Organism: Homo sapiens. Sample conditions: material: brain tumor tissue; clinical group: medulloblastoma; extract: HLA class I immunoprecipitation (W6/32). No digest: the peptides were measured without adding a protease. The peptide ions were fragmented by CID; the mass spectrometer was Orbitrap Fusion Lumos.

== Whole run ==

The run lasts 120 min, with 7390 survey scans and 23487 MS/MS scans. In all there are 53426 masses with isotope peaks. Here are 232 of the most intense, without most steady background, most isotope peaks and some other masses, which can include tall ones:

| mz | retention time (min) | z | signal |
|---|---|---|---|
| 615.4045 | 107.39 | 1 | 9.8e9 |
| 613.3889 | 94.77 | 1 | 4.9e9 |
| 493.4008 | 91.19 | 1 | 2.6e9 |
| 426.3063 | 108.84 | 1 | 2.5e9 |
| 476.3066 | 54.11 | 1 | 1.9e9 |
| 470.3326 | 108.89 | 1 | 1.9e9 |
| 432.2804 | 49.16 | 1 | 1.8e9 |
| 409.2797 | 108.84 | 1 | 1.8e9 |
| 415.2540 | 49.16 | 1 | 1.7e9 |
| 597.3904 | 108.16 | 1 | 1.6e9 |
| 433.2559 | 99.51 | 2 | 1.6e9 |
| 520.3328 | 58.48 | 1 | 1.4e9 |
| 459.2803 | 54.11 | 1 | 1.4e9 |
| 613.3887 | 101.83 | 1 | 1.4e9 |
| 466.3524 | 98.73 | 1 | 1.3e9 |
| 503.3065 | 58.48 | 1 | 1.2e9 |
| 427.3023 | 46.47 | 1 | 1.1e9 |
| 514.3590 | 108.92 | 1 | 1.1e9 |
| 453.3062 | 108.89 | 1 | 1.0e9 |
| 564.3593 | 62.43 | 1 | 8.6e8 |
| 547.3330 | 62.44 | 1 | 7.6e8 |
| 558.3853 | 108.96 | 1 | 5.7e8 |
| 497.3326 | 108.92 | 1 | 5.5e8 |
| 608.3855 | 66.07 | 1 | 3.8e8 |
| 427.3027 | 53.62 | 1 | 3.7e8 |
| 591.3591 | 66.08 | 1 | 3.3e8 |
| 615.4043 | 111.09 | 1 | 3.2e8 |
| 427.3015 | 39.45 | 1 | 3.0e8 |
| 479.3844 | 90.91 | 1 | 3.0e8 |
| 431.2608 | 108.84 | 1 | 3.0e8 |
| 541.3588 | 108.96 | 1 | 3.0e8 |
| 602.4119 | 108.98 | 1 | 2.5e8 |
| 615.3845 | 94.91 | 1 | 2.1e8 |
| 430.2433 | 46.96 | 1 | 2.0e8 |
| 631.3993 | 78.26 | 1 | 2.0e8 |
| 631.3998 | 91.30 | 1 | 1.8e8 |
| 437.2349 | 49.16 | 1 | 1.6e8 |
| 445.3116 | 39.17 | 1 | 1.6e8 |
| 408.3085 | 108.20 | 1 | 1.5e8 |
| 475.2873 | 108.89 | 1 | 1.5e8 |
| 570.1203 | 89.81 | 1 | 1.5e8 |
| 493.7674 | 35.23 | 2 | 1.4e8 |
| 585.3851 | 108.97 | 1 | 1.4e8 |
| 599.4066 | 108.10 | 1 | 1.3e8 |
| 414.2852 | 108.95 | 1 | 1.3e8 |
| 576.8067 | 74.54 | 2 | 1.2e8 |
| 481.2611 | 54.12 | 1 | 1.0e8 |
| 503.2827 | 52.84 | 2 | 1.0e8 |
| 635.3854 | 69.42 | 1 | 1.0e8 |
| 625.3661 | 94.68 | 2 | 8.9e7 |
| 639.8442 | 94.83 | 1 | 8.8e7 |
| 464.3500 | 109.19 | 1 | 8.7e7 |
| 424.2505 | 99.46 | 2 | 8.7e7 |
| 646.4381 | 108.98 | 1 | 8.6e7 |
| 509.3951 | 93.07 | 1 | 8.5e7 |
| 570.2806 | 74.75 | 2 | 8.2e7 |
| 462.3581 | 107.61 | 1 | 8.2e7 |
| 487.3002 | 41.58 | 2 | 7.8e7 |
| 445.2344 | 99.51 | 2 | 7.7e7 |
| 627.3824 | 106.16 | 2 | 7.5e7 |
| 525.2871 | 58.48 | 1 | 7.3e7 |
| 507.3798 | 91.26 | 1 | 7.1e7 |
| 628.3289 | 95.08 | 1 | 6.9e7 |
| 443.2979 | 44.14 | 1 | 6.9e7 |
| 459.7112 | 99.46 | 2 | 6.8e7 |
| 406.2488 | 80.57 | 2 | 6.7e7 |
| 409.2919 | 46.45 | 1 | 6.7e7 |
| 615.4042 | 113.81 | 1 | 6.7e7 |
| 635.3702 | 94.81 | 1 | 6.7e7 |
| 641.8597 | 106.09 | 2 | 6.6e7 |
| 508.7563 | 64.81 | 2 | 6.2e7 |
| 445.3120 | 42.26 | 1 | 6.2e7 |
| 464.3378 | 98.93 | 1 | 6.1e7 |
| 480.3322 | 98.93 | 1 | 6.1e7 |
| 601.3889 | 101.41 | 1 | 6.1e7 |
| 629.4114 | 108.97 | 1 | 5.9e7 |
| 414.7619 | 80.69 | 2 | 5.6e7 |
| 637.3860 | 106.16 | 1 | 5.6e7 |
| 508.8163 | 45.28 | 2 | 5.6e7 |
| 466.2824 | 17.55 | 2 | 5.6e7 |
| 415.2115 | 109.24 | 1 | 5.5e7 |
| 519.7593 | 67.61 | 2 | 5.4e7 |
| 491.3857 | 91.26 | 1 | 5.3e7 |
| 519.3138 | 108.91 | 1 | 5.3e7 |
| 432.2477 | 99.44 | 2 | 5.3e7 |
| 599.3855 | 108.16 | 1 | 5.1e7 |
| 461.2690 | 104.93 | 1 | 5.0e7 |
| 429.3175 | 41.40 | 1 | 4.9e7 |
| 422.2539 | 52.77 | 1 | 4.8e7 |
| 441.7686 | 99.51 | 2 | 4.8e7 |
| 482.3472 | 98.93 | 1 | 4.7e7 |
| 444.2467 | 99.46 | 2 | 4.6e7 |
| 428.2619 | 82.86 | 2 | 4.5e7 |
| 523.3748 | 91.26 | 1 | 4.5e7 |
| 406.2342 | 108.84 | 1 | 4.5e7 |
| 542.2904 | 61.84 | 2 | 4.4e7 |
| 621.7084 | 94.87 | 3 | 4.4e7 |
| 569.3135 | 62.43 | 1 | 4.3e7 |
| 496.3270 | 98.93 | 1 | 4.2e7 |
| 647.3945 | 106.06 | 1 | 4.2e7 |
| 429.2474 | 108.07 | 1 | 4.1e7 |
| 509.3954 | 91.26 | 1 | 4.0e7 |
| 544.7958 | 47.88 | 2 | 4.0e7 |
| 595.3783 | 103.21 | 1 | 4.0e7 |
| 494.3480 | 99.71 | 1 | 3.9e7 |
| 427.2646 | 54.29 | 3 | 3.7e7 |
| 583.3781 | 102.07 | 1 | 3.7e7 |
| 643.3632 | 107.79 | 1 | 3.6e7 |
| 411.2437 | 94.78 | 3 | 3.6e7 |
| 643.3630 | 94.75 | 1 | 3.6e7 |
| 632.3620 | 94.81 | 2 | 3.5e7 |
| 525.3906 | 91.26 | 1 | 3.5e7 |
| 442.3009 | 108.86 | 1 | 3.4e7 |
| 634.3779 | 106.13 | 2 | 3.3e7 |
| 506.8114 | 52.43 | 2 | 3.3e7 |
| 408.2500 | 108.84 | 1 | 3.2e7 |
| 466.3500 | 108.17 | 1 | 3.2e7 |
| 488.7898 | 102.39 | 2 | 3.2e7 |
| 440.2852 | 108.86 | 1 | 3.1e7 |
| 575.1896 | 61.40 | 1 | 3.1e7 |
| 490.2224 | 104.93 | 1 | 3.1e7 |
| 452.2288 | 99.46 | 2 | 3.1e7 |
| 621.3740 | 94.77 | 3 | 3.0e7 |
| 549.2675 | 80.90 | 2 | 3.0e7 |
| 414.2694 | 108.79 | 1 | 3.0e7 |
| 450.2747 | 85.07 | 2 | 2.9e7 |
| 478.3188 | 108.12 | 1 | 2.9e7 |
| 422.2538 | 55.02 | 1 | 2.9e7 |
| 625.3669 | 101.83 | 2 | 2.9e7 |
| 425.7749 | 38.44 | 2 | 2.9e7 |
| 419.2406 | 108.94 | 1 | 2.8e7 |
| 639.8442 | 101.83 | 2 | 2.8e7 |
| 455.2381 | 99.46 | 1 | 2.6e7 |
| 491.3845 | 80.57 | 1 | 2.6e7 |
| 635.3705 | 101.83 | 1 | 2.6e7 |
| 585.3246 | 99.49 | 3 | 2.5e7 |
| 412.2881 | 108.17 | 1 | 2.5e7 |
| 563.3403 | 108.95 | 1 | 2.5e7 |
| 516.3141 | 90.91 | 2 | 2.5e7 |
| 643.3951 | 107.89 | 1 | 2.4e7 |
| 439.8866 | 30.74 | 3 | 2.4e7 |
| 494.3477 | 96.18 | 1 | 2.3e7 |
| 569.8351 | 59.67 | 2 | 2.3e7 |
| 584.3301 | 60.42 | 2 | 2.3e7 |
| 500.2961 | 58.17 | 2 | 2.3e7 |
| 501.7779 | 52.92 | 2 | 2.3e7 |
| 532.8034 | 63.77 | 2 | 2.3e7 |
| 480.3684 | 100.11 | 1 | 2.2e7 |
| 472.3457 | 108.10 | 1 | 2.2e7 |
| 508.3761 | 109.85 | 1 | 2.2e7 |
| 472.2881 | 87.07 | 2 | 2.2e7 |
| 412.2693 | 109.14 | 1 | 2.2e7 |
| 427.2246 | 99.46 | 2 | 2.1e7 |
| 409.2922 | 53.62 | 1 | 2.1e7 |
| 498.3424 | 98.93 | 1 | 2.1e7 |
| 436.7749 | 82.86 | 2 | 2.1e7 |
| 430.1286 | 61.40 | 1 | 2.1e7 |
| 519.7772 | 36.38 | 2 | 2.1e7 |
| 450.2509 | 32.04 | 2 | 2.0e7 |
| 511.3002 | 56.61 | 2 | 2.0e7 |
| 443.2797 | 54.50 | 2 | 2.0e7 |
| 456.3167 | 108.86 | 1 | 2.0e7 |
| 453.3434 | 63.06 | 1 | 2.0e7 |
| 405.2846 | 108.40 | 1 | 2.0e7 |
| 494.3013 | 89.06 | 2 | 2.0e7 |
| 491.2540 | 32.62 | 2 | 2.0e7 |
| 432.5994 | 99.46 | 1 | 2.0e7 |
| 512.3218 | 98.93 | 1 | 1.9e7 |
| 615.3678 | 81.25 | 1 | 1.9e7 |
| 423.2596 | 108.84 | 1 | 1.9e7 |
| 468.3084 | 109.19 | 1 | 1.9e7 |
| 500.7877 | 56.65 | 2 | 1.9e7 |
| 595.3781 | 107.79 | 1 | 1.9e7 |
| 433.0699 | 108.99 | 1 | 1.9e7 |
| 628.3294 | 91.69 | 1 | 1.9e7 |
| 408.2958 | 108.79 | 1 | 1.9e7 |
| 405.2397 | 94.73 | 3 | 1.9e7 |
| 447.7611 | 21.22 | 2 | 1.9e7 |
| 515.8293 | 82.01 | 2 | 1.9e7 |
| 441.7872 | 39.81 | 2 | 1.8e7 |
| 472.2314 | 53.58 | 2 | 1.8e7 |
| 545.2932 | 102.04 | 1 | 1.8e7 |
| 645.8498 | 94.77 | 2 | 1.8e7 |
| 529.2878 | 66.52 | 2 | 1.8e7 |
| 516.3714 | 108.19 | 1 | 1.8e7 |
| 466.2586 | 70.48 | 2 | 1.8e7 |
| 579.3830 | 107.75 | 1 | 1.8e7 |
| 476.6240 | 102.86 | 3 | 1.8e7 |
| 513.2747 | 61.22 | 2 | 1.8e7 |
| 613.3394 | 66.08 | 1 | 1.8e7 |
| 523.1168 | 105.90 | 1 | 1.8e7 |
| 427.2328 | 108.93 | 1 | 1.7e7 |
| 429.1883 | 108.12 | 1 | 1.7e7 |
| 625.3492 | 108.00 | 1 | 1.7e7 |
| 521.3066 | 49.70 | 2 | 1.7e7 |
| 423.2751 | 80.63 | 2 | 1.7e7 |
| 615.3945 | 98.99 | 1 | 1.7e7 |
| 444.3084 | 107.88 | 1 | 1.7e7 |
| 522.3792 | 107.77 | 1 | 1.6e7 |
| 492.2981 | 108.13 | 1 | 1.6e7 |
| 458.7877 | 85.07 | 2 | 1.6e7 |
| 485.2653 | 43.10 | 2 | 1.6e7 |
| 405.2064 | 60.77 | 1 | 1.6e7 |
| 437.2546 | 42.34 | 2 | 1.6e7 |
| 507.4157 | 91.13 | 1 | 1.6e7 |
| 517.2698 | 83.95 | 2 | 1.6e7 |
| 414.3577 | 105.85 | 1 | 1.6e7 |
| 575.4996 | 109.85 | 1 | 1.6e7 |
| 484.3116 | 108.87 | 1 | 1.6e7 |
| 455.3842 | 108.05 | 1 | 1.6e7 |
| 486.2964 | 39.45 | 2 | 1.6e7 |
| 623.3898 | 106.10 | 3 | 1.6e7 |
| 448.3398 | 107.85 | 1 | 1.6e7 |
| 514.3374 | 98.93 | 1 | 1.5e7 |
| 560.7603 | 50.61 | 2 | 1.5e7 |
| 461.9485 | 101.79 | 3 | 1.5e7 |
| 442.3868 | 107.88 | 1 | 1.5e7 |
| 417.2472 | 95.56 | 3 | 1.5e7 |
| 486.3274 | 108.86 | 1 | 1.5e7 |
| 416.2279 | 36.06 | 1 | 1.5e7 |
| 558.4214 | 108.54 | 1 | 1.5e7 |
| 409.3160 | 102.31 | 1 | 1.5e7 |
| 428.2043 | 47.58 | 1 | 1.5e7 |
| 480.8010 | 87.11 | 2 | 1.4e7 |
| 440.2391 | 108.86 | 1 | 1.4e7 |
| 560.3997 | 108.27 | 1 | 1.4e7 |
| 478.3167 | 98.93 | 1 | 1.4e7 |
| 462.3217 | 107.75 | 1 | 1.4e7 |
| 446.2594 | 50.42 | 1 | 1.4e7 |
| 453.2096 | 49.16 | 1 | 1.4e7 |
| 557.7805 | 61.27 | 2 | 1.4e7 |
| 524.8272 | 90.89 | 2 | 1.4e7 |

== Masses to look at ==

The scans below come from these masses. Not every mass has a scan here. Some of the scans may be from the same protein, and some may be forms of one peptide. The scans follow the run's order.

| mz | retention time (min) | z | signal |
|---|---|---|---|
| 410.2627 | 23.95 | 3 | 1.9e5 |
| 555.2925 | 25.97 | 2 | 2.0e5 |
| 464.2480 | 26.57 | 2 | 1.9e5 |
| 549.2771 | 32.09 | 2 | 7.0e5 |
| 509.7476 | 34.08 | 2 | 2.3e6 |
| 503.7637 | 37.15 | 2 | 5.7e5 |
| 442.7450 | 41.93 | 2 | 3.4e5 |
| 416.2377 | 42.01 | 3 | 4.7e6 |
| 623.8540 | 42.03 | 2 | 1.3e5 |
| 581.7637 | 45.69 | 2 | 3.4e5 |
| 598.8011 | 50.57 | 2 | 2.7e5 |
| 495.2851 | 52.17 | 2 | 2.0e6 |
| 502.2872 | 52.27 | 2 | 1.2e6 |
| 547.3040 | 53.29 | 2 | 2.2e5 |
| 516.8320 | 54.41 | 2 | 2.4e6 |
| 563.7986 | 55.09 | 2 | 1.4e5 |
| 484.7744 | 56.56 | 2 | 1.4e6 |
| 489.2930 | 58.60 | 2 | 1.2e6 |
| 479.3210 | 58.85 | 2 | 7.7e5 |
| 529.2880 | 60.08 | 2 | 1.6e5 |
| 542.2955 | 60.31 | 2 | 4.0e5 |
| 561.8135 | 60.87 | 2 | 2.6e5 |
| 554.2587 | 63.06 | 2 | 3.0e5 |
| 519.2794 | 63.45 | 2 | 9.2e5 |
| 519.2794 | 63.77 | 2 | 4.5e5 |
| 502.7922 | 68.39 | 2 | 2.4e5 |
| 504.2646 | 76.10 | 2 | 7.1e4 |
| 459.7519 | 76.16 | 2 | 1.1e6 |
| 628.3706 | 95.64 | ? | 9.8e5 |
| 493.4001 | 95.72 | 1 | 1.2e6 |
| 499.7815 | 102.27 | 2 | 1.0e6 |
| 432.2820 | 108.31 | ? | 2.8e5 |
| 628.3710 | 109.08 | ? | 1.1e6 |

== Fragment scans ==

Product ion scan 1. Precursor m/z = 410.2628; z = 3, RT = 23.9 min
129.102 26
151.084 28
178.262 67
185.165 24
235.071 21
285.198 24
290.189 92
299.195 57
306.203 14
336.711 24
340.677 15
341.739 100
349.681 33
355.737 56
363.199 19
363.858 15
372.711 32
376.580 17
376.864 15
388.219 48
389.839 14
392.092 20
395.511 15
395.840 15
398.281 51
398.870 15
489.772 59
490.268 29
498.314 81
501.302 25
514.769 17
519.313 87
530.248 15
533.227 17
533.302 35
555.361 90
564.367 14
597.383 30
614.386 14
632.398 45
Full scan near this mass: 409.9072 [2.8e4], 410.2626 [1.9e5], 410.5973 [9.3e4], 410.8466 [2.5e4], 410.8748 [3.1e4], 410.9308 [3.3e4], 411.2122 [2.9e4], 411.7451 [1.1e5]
Ranked matches: {"RVNKVIIGTKT": 0.90}
Marked peaks:
b5-H2O++: 290.19
b5++: 299.20
b6++: 355.74
y4-H2O+: 388.22
b4+: 498.31
y5-H2O+: 501.30
y5+: 519.31
b10++: 555.36
b5+: 597.38
y6-H2O+: 614.39
y6+: 632.40

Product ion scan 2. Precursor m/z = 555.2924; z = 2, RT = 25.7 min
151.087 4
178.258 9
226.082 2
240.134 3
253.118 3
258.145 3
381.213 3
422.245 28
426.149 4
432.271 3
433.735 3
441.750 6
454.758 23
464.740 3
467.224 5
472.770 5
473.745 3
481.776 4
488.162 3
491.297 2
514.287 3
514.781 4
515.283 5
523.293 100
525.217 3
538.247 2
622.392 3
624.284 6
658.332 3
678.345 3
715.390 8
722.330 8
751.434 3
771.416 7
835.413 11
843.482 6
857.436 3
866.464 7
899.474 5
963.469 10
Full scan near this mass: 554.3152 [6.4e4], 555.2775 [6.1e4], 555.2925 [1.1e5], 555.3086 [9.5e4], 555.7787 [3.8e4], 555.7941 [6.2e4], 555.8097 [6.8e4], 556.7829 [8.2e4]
Ranked matches: {"RM[+15.9949]GTPYLQK": 0.90}
Marked peaks:
y2-NH3+: 258.15
prec-CH4SO++: 523.29
b6-CH4SO+: 658.33
b6+: 722.33
b7-CH4SO+: 771.42
b7+: 835.41
b8-CH4SO+: 899.47
b8+: 963.47

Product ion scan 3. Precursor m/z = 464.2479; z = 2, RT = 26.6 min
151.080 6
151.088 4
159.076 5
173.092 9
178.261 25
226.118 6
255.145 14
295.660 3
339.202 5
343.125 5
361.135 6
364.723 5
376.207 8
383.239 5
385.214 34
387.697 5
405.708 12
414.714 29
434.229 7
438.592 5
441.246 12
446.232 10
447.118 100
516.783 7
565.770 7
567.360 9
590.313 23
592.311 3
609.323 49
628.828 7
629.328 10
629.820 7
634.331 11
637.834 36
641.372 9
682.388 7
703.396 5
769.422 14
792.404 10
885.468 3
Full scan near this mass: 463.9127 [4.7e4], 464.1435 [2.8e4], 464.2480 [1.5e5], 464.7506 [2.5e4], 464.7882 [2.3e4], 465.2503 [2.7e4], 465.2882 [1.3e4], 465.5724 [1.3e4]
Ranked matches: {"SASDIAKHV": 0.99}
Marked peaks:
b2+: 159.08
y2+: 255.15
b4-H2O+: 343.13
b4+: 361.14
y7-H2O++: 376.21
y3+: 383.24
y7++: 385.21
b8++: 405.71
y5+: 567.36
y6+: 682.39
y7+: 769.42
b8-H2O+: 792.40

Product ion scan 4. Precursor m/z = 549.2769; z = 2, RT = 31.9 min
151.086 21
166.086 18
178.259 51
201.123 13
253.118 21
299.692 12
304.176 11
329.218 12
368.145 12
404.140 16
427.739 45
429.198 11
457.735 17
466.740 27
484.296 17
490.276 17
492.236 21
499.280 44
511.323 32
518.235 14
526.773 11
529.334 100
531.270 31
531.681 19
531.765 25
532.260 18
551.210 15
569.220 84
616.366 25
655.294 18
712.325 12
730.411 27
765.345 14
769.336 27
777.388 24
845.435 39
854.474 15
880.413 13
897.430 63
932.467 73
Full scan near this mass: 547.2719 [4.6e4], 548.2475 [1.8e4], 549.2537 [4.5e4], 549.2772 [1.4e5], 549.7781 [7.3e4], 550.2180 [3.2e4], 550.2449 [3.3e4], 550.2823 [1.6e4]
Ranked matches: {"VTKTVSNDSF": 0.99}
Marked peaks:
y1+: 166.09
b2+: 201.12
y2+: 253.12
b3+: 329.22
y3+: 368.15
int SNDS: 404.14
b9-H2O++: 457.74
b9++: 466.74
b5-H2O+: 511.32
b5+: 529.33
y5-H2O+: 551.21
y5+: 569.22
b6+: 616.37
b7+: 730.41
y7+: 769.34
b8+: 845.44
y8+: 897.43
b9+: 932.47

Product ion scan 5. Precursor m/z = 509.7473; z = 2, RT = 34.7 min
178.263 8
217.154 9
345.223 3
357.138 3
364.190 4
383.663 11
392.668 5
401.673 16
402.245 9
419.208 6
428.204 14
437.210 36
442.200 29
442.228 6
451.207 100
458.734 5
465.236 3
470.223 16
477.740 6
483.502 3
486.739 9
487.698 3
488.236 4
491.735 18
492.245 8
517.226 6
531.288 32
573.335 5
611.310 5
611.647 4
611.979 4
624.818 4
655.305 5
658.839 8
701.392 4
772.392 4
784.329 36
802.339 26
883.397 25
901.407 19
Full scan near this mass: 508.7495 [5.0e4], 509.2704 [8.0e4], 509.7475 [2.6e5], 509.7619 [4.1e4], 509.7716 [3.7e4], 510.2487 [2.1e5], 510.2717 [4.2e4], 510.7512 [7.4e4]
Ranked matches: {"ETSHVTM[+15.9949]VV": 0.99}
Marked peaks:
y2+: 217.15
y3+: 364.19
b7-H2O++: 392.67
b7++: 401.67
b8-H2O++: 442.20
b8++: 451.21
y4+: 465.24
b6+: 655.31
b7-H2O+: 784.33
b7+: 802.34
b8-H2O+: 883.40
b8+: 901.41
Probable second peptide in the scan: ETSGIGEARV (2+, m/z 509.76): y3+ 345.22, b5+ 488.24, y5+ 531.29, y7+ 701.39

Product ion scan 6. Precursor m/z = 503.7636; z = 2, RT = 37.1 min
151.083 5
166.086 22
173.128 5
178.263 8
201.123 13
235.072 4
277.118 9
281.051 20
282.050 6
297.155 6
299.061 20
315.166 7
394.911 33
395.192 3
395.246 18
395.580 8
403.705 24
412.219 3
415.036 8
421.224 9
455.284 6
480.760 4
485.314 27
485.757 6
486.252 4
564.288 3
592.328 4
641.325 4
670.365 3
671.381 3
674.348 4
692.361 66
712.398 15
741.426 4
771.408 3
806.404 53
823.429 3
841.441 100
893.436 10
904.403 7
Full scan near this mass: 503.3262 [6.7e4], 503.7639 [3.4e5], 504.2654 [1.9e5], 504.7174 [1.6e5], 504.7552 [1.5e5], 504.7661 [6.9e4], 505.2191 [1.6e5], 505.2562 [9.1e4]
Ranked matches: {"ISNPKTAEF": 0.99}
Marked peaks:
y1+: 166.09
a2+: 173.13
b2+: 201.12
y2-H2O+: 277.12
b3-H2O+: 297.16
b3+: 315.17
b4-NH3+: 395.19
y7++: 403.71
b4+: 412.22
b8++: 421.22
y6-H2O+: 674.35
y6+: 692.36
b7+: 712.40
y7+: 806.40
b8-H2O+: 823.43
b8+: 841.44
y8+: 893.44

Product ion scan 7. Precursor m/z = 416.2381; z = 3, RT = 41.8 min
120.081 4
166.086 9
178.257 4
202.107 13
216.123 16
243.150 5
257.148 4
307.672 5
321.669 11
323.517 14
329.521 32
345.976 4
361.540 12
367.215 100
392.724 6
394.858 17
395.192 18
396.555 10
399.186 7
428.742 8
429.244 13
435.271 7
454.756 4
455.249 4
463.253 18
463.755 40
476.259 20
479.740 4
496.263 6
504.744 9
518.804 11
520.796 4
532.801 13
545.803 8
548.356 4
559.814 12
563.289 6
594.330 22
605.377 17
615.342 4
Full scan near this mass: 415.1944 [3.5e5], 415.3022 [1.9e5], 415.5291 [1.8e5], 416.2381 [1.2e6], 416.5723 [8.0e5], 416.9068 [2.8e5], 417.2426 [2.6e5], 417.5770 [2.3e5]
Ranked matches: {"RAREEGIRLF": 0.99}
Marked peaks:
immonium F: 120.08
y1+: 166.09
b4++: 257.15
b5++: 321.67
y3+: 435.27
b8-NH3++: 476.26
b4-NH3+: 496.26
b9-NH3++: 532.80
y9++: 545.80
y4+: 548.36
y5+: 605.38

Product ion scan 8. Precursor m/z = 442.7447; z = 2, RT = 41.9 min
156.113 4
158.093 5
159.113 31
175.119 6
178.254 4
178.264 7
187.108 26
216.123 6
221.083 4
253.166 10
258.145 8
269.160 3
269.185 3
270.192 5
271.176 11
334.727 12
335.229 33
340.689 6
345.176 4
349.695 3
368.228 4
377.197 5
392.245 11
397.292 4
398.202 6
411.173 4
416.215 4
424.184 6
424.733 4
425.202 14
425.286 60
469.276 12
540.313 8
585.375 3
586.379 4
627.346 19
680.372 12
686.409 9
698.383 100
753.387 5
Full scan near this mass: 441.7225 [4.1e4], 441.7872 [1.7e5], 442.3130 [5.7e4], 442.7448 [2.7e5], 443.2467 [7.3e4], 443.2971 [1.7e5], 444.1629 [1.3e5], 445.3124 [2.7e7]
Ranked matches: {"SVASATVHI": 0.99}
Marked peaks:
a2+: 159.11
b2+: 187.11
b3+: 258.15
y2+: 269.16
y7-H2O++: 340.69
b4+: 345.18
y7++: 349.70
y3+: 368.23
b8++: 377.20
b5-H2O+: 398.20
b5+: 416.22
y4+: 469.28
y5+: 540.31
y6+: 627.35
y7-H2O+: 680.37
y7+: 698.38
b8+: 753.39

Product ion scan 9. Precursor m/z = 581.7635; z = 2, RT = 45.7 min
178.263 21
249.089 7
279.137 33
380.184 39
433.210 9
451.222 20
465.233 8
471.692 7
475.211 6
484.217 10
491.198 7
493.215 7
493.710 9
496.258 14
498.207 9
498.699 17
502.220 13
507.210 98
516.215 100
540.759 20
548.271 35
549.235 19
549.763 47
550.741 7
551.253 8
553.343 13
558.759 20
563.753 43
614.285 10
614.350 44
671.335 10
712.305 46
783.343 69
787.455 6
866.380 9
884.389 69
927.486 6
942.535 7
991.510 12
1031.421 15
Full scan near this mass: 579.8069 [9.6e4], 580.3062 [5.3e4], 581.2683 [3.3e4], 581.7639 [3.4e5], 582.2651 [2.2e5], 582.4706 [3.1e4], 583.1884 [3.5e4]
Ranked matches: {"YRNDYATM[+15.9949]L": 0.99}
Marked peaks:
int TM[+15.9949]: 249.09
y2+: 279.14
y3+: 380.18
y4-H2O+: 433.21
y4+: 451.22
b8-H2O++: 507.21
b8++: 516.22
prec-CH4SO++: 549.76
y5+: 614.29
b5+: 712.31
b6+: 783.34
b7-H2O+: 866.38
b7+: 884.39
b8+: 1031.42

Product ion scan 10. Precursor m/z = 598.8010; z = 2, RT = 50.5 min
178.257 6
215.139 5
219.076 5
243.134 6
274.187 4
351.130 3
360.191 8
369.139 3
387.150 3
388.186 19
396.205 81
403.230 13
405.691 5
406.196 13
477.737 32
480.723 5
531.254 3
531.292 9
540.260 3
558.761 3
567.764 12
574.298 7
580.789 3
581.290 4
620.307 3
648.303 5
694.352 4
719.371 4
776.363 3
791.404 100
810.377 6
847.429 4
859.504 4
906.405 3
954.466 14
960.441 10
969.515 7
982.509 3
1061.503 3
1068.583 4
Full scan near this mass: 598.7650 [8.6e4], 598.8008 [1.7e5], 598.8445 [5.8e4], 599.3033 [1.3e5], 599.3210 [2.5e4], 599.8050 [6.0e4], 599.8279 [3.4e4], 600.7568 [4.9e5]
Ranked matches: {"ELYPYQERV": 0.99}
Marked peaks:
a2+: 215.14
b2+: 243.13
y2+: 274.19
b3-H2O+: 388.19
y6++: 396.21
y3+: 403.23
b3+: 406.20
y7++: 477.74
b8-H2O++: 531.25
y4+: 531.29
b8++: 540.26
b5-H2O+: 648.30
y5+: 694.35
b6-H2O+: 776.36
y6+: 791.40
y7+: 954.47
b8-H2O+: 1061.50

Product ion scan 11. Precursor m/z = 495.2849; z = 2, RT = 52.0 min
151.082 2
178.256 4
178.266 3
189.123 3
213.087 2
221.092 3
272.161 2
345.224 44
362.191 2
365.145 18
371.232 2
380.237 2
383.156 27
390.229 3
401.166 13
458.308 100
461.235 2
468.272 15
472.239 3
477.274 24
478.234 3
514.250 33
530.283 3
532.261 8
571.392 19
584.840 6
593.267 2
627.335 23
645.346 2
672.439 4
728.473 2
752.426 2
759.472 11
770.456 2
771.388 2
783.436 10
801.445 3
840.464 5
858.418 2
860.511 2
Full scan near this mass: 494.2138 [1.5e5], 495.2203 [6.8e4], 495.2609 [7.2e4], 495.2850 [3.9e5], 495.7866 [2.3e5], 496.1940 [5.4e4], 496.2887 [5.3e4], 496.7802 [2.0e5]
Ranked matches: {"ETSTIIRGL": 0.99}
Marked peaks:
y2+: 189.12
b2-H2O+: 213.09
y3+: 345.22
y7-H2O++: 371.23
y7++: 380.24
b4-H2O+: 401.17
y4+: 458.31
b5-H2O+: 514.25
b5+: 532.26
y5+: 571.39
b6-H2O+: 627.34
b6+: 645.35
y6+: 672.44
y7+: 759.47
b7-H2O+: 783.44
b7+: 801.45
y8+: 860.51

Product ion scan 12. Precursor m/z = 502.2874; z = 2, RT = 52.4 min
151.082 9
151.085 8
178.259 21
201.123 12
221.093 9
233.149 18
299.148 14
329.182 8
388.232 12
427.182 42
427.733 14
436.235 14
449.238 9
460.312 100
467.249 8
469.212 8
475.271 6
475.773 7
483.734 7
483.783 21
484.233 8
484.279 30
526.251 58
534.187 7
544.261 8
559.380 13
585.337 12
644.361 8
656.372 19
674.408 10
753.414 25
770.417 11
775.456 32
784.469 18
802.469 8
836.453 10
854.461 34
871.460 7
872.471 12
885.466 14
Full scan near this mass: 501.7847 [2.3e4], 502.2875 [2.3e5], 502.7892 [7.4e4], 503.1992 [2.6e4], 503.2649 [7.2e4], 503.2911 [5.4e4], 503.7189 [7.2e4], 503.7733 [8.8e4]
Ranked matches: {"EVTDVKVTI": 0.99}
Marked peaks:
a2+: 201.12
y2+: 233.15
y7++: 388.23
b4-H2O+: 427.18
b8-H2O++: 427.73
y4+: 460.31
b5-H2O+: 526.25
b5+: 544.26
y5+: 559.38
y6+: 674.41
b7-H2O+: 753.41
y7+: 775.46
b8-H2O+: 854.46
b8+: 872.47

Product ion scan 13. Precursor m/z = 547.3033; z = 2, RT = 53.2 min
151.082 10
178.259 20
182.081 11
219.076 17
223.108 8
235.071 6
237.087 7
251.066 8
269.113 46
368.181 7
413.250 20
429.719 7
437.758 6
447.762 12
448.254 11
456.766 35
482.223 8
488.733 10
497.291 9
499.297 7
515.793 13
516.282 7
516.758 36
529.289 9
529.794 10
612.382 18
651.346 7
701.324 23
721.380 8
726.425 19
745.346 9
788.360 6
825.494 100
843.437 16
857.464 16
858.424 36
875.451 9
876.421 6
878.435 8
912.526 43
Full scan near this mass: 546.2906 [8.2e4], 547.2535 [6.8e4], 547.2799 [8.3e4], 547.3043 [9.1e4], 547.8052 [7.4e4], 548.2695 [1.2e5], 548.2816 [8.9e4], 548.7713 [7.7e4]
Ranked matches: {"RTIQLNVSY": 0.99}
Marked peaks:
y1+: 182.08
y2+: 269.11
y3+: 368.18
b7++: 413.25
b8-H2O++: 447.76
b8-NH3++: 448.25
b8++: 456.77
y4+: 482.22
b4+: 499.30
b5+: 612.38
b6+: 726.43
b7+: 825.49
b8+: 912.53

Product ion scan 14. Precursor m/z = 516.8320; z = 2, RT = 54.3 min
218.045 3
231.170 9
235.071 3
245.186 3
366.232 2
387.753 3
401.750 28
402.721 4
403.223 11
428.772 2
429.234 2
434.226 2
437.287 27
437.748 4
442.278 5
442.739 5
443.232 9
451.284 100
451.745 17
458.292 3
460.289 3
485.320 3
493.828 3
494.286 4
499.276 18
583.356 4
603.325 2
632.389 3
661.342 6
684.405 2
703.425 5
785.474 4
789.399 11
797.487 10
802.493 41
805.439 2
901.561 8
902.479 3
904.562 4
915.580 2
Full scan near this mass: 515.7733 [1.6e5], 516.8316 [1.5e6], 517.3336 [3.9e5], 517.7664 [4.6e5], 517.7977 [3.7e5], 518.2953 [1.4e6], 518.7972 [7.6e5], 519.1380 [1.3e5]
Ranked matches: {"KTRVFAVVI": 0.99}
Marked peaks:
y2+: 231.17
b7++: 401.75
b8-H2O++: 442.28
b8++: 451.28
b4+: 485.32
b5+: 632.39
b6+: 703.43
b7-NH3+: 785.47
b7+: 802.49
b8+: 901.56
y8+: 904.56

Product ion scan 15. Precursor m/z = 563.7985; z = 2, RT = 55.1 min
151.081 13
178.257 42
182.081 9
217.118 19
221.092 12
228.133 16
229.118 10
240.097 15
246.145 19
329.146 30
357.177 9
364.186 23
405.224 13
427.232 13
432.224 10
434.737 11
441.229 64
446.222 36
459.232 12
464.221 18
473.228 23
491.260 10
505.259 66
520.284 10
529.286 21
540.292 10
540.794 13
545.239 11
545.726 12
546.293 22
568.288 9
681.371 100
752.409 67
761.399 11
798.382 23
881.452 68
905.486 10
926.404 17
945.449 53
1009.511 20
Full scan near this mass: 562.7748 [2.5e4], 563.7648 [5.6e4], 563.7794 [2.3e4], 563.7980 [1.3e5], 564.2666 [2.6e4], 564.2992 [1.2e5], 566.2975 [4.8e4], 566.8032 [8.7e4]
Ranked matches: {"RTFYIAEQV": 0.99}
Marked peaks:
y2-H2O+: 228.13
y2-NH3+: 229.12
y2+: 246.15
int AEQ: 329.15
y3-H2O+: 357.18
b3+: 405.22
b7-H2O++: 432.22
b7++: 441.23
y4+: 446.22
b8++: 505.26
a4+: 540.29
b4+: 568.29
b5+: 681.37
b6+: 752.41
b7+: 881.45
b8+: 1009.51

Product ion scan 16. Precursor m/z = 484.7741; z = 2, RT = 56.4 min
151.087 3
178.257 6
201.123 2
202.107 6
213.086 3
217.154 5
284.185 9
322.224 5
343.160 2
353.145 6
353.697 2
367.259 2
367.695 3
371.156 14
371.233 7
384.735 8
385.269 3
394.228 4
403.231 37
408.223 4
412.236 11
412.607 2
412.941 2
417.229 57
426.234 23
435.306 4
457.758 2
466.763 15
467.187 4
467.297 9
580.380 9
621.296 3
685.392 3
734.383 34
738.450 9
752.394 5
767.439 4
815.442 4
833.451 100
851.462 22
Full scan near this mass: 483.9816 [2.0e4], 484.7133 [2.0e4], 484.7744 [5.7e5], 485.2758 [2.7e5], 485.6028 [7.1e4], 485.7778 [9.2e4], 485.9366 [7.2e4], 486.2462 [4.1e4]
Ranked matches: {"ETSALHIVV": 0.99}
Marked peaks:
b2-H2O+: 213.09
y2+: 217.15
b7-H2O++: 367.70
b4-H2O+: 371.16
b8-H2O++: 417.23
b8++: 426.23
y4+: 467.30
y5+: 580.38
b6-H2O+: 621.30
b7-H2O+: 734.38
y7+: 738.45
b7+: 752.39
b8-H2O+: 833.45
b8+: 851.46

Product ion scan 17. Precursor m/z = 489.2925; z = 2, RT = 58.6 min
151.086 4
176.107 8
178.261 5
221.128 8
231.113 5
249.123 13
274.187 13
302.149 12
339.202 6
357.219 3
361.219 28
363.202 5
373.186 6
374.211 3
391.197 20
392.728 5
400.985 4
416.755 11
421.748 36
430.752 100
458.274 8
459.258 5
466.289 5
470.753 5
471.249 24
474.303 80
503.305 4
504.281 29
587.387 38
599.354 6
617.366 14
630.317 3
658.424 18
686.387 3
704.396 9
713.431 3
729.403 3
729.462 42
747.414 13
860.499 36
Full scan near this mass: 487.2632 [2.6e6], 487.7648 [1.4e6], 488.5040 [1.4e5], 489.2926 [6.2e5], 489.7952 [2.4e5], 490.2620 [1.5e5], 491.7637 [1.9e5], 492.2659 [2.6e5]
Ranked matches: {"FTAAIISRV": 0.99}
Marked peaks:
a2+: 221.13
b2-H2O+: 231.11
b2+: 249.12
y2+: 274.19
b3-H2O+: 302.15
y3+: 361.22
a4+: 363.20
b4-H2O+: 373.19
b4+: 391.20
b8-H2O++: 421.75
b8++: 430.75
y4+: 474.30
b5+: 504.28
y5+: 587.39
b6-H2O+: 599.35
b6+: 617.37
y6+: 658.42
b7-H2O+: 686.39
b7+: 704.40
y7+: 729.46
b8+: 860.50

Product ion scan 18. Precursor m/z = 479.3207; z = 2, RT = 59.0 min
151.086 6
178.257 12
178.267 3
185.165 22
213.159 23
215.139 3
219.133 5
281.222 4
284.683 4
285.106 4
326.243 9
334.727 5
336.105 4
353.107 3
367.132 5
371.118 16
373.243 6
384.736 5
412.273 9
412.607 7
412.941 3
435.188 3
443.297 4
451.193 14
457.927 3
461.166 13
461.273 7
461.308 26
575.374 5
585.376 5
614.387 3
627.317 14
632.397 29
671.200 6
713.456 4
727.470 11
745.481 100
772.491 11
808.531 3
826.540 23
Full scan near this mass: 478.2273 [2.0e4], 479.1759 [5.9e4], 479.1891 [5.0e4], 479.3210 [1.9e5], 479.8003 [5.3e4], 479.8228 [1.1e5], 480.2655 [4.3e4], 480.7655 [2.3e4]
Ranked matches: {"VIIGTKTIL": 0.99}
Marked peaks:
a2+: 185.17
b2+: 213.16
int TI: 215.14
b3+: 326.24
y7++: 373.24
y5+: 575.37
y6-H2O+: 614.39
y6+: 632.40
b7+: 713.46
y7-H2O+: 727.47
y7+: 745.48
b8-H2O+: 808.53
b8+: 826.54

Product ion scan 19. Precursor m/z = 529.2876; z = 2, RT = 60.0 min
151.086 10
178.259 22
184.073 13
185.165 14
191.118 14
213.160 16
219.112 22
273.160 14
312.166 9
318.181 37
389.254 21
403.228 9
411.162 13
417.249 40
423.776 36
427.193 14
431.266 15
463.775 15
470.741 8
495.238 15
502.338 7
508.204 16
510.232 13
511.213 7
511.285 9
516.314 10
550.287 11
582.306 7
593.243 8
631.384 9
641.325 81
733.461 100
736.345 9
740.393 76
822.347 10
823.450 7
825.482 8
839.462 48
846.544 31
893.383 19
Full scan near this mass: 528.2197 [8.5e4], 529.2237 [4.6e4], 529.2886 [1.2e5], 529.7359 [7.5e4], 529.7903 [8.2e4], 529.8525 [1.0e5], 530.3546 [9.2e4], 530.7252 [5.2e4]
Ranked matches: {"FAVVITDGHV": 0.99}
Marked peaks:
int VI-CO: 185.17
a2+: 191.12
int VI: 213.16
b2+: 219.11
y3+: 312.17
b3+: 318.18
a4+: 389.25
int TDGH: 411.16
b4+: 417.25
y4+: 427.19
y5-H2O+: 510.23
b6+: 631.38
y6+: 641.33
y7+: 740.39
y8+: 839.46

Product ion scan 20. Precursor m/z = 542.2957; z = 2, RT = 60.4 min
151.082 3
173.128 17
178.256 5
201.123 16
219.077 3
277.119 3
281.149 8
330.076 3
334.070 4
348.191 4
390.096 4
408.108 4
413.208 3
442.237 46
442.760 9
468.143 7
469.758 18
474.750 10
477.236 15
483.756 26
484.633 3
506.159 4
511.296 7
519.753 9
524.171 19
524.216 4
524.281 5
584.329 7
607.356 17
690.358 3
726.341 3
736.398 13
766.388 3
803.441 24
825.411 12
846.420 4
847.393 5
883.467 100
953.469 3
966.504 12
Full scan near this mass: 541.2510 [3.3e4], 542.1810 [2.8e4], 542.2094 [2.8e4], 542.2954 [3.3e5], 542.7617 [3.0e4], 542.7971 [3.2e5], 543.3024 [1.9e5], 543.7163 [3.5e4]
Ranked matches: {"TVFEGRIYV": 0.99}
Marked peaks:
a2+: 173.13
b2+: 201.12
int FE: 277.12
y2+: 281.15
b3+: 348.19
y7++: 442.24
b8-H2O++: 474.75
b4+: 477.24
b8++: 483.76
y5+: 607.36
b6+: 690.36
y6+: 736.40
b7+: 803.44
y7+: 883.47
b8+: 966.50

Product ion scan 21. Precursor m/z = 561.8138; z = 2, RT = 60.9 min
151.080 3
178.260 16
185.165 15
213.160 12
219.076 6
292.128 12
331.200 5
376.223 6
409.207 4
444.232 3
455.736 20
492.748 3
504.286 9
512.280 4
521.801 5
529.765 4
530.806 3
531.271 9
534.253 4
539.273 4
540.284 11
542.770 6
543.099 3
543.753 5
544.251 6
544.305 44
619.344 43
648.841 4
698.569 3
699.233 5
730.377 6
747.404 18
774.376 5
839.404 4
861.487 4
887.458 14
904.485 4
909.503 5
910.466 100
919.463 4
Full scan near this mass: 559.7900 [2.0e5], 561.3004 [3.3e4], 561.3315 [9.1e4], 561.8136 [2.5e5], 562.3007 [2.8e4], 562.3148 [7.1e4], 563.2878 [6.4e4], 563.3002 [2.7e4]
Ranked matches: {"VLYQPLFDK": 0.99}
Marked peaks:
a2+: 185.17
b2+: 213.16
int YQ: 292.13
b3+: 376.22
y3+: 409.21
y7++: 455.74
b4+: 504.29
y8++: 512.28
y5+: 619.34
y6-NH3+: 730.38
y6+: 747.40
b7+: 861.49
y7+: 910.47

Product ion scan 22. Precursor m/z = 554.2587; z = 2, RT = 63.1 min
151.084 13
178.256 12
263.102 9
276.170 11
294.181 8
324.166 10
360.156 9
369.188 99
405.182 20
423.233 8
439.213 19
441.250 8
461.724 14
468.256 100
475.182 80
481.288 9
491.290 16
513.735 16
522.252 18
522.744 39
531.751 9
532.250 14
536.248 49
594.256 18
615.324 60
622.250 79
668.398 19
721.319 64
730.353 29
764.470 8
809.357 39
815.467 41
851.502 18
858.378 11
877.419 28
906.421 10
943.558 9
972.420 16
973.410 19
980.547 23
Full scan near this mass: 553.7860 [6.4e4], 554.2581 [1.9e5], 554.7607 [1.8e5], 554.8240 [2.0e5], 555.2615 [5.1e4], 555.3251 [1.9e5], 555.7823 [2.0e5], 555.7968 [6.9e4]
Ranked matches: {"ETFDFVHNV": 0.99}
Marked peaks:
int FD: 263.10
b3-H2O+: 360.16
y3+: 369.19
y7++: 439.21
y4+: 468.26
b4-H2O+: 475.18
y5+: 615.32
b5-H2O+: 622.25
b6-H2O+: 721.32
y6+: 730.35
b7-H2O+: 858.38
y7+: 877.42
b8-H2O+: 972.42
b8-NH3+: 973.41

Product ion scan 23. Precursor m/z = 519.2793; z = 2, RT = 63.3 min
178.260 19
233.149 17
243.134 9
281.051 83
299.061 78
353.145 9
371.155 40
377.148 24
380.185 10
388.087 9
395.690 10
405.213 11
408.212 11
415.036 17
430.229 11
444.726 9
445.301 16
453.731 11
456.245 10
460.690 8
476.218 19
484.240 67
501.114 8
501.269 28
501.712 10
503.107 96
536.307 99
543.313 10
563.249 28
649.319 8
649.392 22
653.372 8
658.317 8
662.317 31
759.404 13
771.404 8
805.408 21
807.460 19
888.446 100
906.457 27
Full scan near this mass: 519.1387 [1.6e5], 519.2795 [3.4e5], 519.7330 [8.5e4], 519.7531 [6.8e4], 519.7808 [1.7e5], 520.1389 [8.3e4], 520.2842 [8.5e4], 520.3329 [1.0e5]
Ranked matches: {"ETSALKFEI": 0.99}
Marked peaks:
y2-H2O+: 243.13
b4-H2O+: 371.16
int KFE: 405.21
y3+: 408.21
b8-H2O++: 444.73
b8++: 453.73
b5-H2O+: 484.24
y4+: 536.31
y5+: 649.39
b7-H2O+: 759.40
y7+: 807.46
b8-H2O+: 888.45
b8+: 906.46

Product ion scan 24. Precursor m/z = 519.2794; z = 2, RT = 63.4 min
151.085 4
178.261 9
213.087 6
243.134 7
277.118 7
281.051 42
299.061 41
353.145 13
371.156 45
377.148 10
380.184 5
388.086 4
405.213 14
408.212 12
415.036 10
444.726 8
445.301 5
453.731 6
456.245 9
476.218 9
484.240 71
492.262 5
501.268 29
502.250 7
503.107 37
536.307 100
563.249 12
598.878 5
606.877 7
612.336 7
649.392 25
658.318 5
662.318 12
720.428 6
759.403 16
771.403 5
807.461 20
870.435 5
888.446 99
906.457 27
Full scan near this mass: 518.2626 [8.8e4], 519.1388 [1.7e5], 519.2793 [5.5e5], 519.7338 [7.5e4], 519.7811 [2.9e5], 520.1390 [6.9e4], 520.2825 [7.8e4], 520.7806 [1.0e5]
The same precursor as scan 23 and at about the same time. Shared peaks include that scan's b8+, b8++, y3+, y4+, y5+ and y7+.
Ranked matches: {"ETSALKFEI": 0.99}
Marked peaks:
b2-H2O+: 213.09
y2-H2O+: 243.13
int FE: 277.12
b4-H2O+: 371.16
int KFE: 405.21
y3+: 408.21
b8-H2O++: 444.73
b8++: 453.73
b5-H2O+: 484.24
b5+: 502.25
y4+: 536.31
b6-H2O+: 612.34
y5+: 649.39
y6+: 720.43
b7-H2O+: 759.40
y7+: 807.46
b8-H2O+: 888.45
b8+: 906.46

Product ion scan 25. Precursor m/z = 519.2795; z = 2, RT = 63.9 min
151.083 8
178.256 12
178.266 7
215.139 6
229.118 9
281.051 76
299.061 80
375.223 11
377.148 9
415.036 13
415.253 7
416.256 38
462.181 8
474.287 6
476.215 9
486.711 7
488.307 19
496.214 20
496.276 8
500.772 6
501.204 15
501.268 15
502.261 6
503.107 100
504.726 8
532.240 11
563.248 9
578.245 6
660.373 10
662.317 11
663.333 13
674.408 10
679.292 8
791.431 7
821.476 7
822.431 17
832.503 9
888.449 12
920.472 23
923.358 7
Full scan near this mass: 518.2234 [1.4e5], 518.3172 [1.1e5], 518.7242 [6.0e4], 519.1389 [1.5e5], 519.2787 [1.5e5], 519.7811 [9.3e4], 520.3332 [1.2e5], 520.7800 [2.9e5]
Ranked matches: {"DTFSVIKEV": 0.99}
Marked peaks:
y2-H2O+: 229.12
y3+: 375.22
y4+: 488.31
b5-H2O+: 532.24
b6+: 663.33
y6+: 674.41
b7+: 791.43
y7+: 821.48
b8+: 920.47

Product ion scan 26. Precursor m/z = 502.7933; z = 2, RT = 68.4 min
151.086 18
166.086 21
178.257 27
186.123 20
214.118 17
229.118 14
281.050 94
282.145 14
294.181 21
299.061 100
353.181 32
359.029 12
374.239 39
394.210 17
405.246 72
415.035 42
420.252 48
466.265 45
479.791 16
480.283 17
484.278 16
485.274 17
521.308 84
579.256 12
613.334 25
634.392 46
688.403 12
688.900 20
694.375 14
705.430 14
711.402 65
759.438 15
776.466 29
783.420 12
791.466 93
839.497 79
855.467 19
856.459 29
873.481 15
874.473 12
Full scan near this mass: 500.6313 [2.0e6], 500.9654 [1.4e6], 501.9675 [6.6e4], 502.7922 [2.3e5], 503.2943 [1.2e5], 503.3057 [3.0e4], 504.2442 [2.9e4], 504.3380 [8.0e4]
Ranked matches: {"EVAALFKNL": 0.99}
Marked peaks:
b2+: 229.12
b3-H2O+: 282.15
b4-H2O+: 353.18
y3+: 374.24
b5-H2O+: 466.27
b5+: 484.28
y4+: 521.31
b6-H2O+: 613.33
y5+: 634.39
y6-NH3+: 688.40
y6+: 705.43
b7+: 759.44
y7+: 776.47
b8-H2O+: 855.47
b8-NH3+: 856.46
b8+: 873.48

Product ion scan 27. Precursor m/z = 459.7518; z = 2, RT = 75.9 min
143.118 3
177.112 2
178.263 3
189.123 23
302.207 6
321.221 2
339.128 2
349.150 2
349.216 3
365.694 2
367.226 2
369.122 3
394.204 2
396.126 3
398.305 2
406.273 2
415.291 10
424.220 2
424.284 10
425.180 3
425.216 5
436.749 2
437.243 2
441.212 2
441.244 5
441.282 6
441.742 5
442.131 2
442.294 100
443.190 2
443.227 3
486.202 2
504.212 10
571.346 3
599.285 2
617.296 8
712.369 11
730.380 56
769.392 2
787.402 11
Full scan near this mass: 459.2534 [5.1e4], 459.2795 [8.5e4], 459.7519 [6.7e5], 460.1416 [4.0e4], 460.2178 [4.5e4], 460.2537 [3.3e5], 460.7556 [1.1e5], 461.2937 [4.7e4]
Ranked matches: {"MDKELLGI": 0.60, "IGDM[+15.9949]AILGI": 0.10, "EVAGM[+15.9949]LIGL": 0.10}
The evidence is split between these peptides.
Marked peaks, taking the likeliest candidate:
y2+: 189.12
y3+: 302.21
b6++: 365.69
b7++: 394.20
y4+: 415.29
b4-H2O+: 486.20
b4+: 504.21
b5-H2O+: 599.29
b5+: 617.30
b6-H2O+: 712.37
b6+: 730.38
b7-H2O+: 769.39
b7+: 787.40

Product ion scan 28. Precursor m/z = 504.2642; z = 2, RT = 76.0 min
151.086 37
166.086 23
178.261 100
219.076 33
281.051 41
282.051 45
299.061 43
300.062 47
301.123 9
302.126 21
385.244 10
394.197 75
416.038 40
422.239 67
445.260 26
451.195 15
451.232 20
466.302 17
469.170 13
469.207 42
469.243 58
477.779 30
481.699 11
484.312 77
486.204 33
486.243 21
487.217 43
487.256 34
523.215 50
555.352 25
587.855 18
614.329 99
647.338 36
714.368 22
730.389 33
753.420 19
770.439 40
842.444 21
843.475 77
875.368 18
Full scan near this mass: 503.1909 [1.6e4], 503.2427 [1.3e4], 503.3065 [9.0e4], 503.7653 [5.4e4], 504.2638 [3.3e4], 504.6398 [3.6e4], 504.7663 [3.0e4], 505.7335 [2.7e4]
Ranked matches: {"FVNPGVVEF": 0.90}
Marked peaks:
y1+: 166.09
y3+: 394.20
b6+: 614.33
y6+: 647.34
b8+: 842.44

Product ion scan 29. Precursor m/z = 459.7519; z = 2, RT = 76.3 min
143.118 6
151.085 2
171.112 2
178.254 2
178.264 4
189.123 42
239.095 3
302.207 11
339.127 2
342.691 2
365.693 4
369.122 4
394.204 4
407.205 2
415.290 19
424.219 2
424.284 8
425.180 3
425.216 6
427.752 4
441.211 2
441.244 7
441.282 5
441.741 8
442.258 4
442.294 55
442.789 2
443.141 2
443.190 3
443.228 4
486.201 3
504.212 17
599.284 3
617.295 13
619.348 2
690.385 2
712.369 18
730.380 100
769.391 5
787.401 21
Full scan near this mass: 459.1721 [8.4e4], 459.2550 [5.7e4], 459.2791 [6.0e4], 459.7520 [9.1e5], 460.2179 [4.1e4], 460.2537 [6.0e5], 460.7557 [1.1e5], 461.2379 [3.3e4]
Ranked matches: {"EVAGM[+15.9949]LIGL": 0.95}
Marked peaks:
y2-H2O+: 171.11
y2+: 189.12
y3+: 302.21
y4+: 415.29
prec-CH4SO++: 427.75
b5-H2O+: 486.20
b5+: 504.21
b6-H2O+: 599.28
b6+: 617.30
y6+: 619.35
y7+: 690.39
b7-H2O+: 712.37
b7+: 730.38
b8-H2O+: 769.39
b8+: 787.40

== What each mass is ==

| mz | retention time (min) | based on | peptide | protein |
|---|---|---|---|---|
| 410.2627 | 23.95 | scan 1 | RVNKVIIGTKT | EIF2B2 |
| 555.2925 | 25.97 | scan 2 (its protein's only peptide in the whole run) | RM[+15.9949]GTPYLQK | DNM1 (rests on one peptide) |
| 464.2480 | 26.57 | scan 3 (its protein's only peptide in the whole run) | SASDIAKHV | UBL3 (rests on one peptide) |
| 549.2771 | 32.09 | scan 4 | VTKTVSNDSF | NAP1L1 |
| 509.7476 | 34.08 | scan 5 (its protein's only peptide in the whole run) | ETSHVTM[+15.9949]VV | MAEA (rests on one peptide) |
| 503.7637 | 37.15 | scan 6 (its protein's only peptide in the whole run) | ISNPKTAEF | FARSB (rests on one peptide) |
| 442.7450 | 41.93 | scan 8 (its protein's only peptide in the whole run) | SVASATVHI | TMBIM4 (rests on one peptide) |
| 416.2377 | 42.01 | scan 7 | RAREEGIRLF | COL6A2 |
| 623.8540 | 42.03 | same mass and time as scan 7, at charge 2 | RAREEGIRLF | COL6A2 |
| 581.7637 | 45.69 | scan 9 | YRNDYATM[+15.9949]L | COL6A2 |
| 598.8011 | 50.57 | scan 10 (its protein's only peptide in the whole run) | ELYPYQERV | PIK3R6 (rests on one peptide) |
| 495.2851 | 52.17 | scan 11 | ETSTIIRGL | TIE1 |
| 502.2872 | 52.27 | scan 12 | EVTDVKVTI | FN1 |
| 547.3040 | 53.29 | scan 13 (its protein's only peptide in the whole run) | RTIQLNVSY | SIGLEC6 (or a close relative) (rests on one peptide) |
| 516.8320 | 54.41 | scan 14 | KTRVFAVVI | COL6A2 |
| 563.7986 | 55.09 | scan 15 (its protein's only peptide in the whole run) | RTFYIAEQV | OSBPL5 (rests on one peptide) |
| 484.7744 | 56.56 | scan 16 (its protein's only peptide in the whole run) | ETSALHIVV | CERK (rests on one peptide) |
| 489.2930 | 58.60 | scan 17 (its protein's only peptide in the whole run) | FTAAIISRV | PPME1 (rests on one peptide) |
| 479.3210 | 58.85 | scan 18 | VIIGTKTIL | EIF2B2 |
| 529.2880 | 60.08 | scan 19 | FAVVITDGHV | COL6A2 |
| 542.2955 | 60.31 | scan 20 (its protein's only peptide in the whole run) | TVFEGRIYV | KLHL18 (rests on one peptide) |
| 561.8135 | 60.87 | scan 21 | VLYQPLFDK | NAP1L1 |
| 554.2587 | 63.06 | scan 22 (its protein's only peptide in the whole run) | ETFDFVHNV | MTERF3 (rests on one peptide) |
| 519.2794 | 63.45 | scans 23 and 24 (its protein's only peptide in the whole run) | ETSALKFEI | ITGA4 (rests on one peptide) |
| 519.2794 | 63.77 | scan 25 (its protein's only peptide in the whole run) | DTFSVIKEV | VWA5A (rests on one peptide) |
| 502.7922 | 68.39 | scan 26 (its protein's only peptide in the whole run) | EVAALFKNL | ASAP3 (rests on one peptide) |
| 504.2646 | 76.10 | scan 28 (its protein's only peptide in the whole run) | FVNPGVVEF | TTC14 (rests on one peptide) |
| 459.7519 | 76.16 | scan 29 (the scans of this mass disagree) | EVAGM[+15.9949]LIGL | CYP51A1 |
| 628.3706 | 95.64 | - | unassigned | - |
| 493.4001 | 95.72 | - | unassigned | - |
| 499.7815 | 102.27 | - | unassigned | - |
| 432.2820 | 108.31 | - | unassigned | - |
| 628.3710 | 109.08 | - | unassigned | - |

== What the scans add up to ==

- Scans 1 and 18: 2 peptides of Translation initiation factor eIF2B subunit beta (EIF2B2, P49770). These scans cover residues 228-240 of its 351 residues.
- Scans 4 and 21: 2 peptides of Nucleosome assembly protein 1-like 1 (NAP1L1, P55209). These scans cover residues 108-116 and 288-297 of its 391 residues.
- Scans 7, 9, 14 and 19: 4 peptides of Collagen alpha-2(VI) chain (COL6A2, P12110). These scans cover residues 156-165, 179-188, 212-220 and 722-730 of its 1019 residues.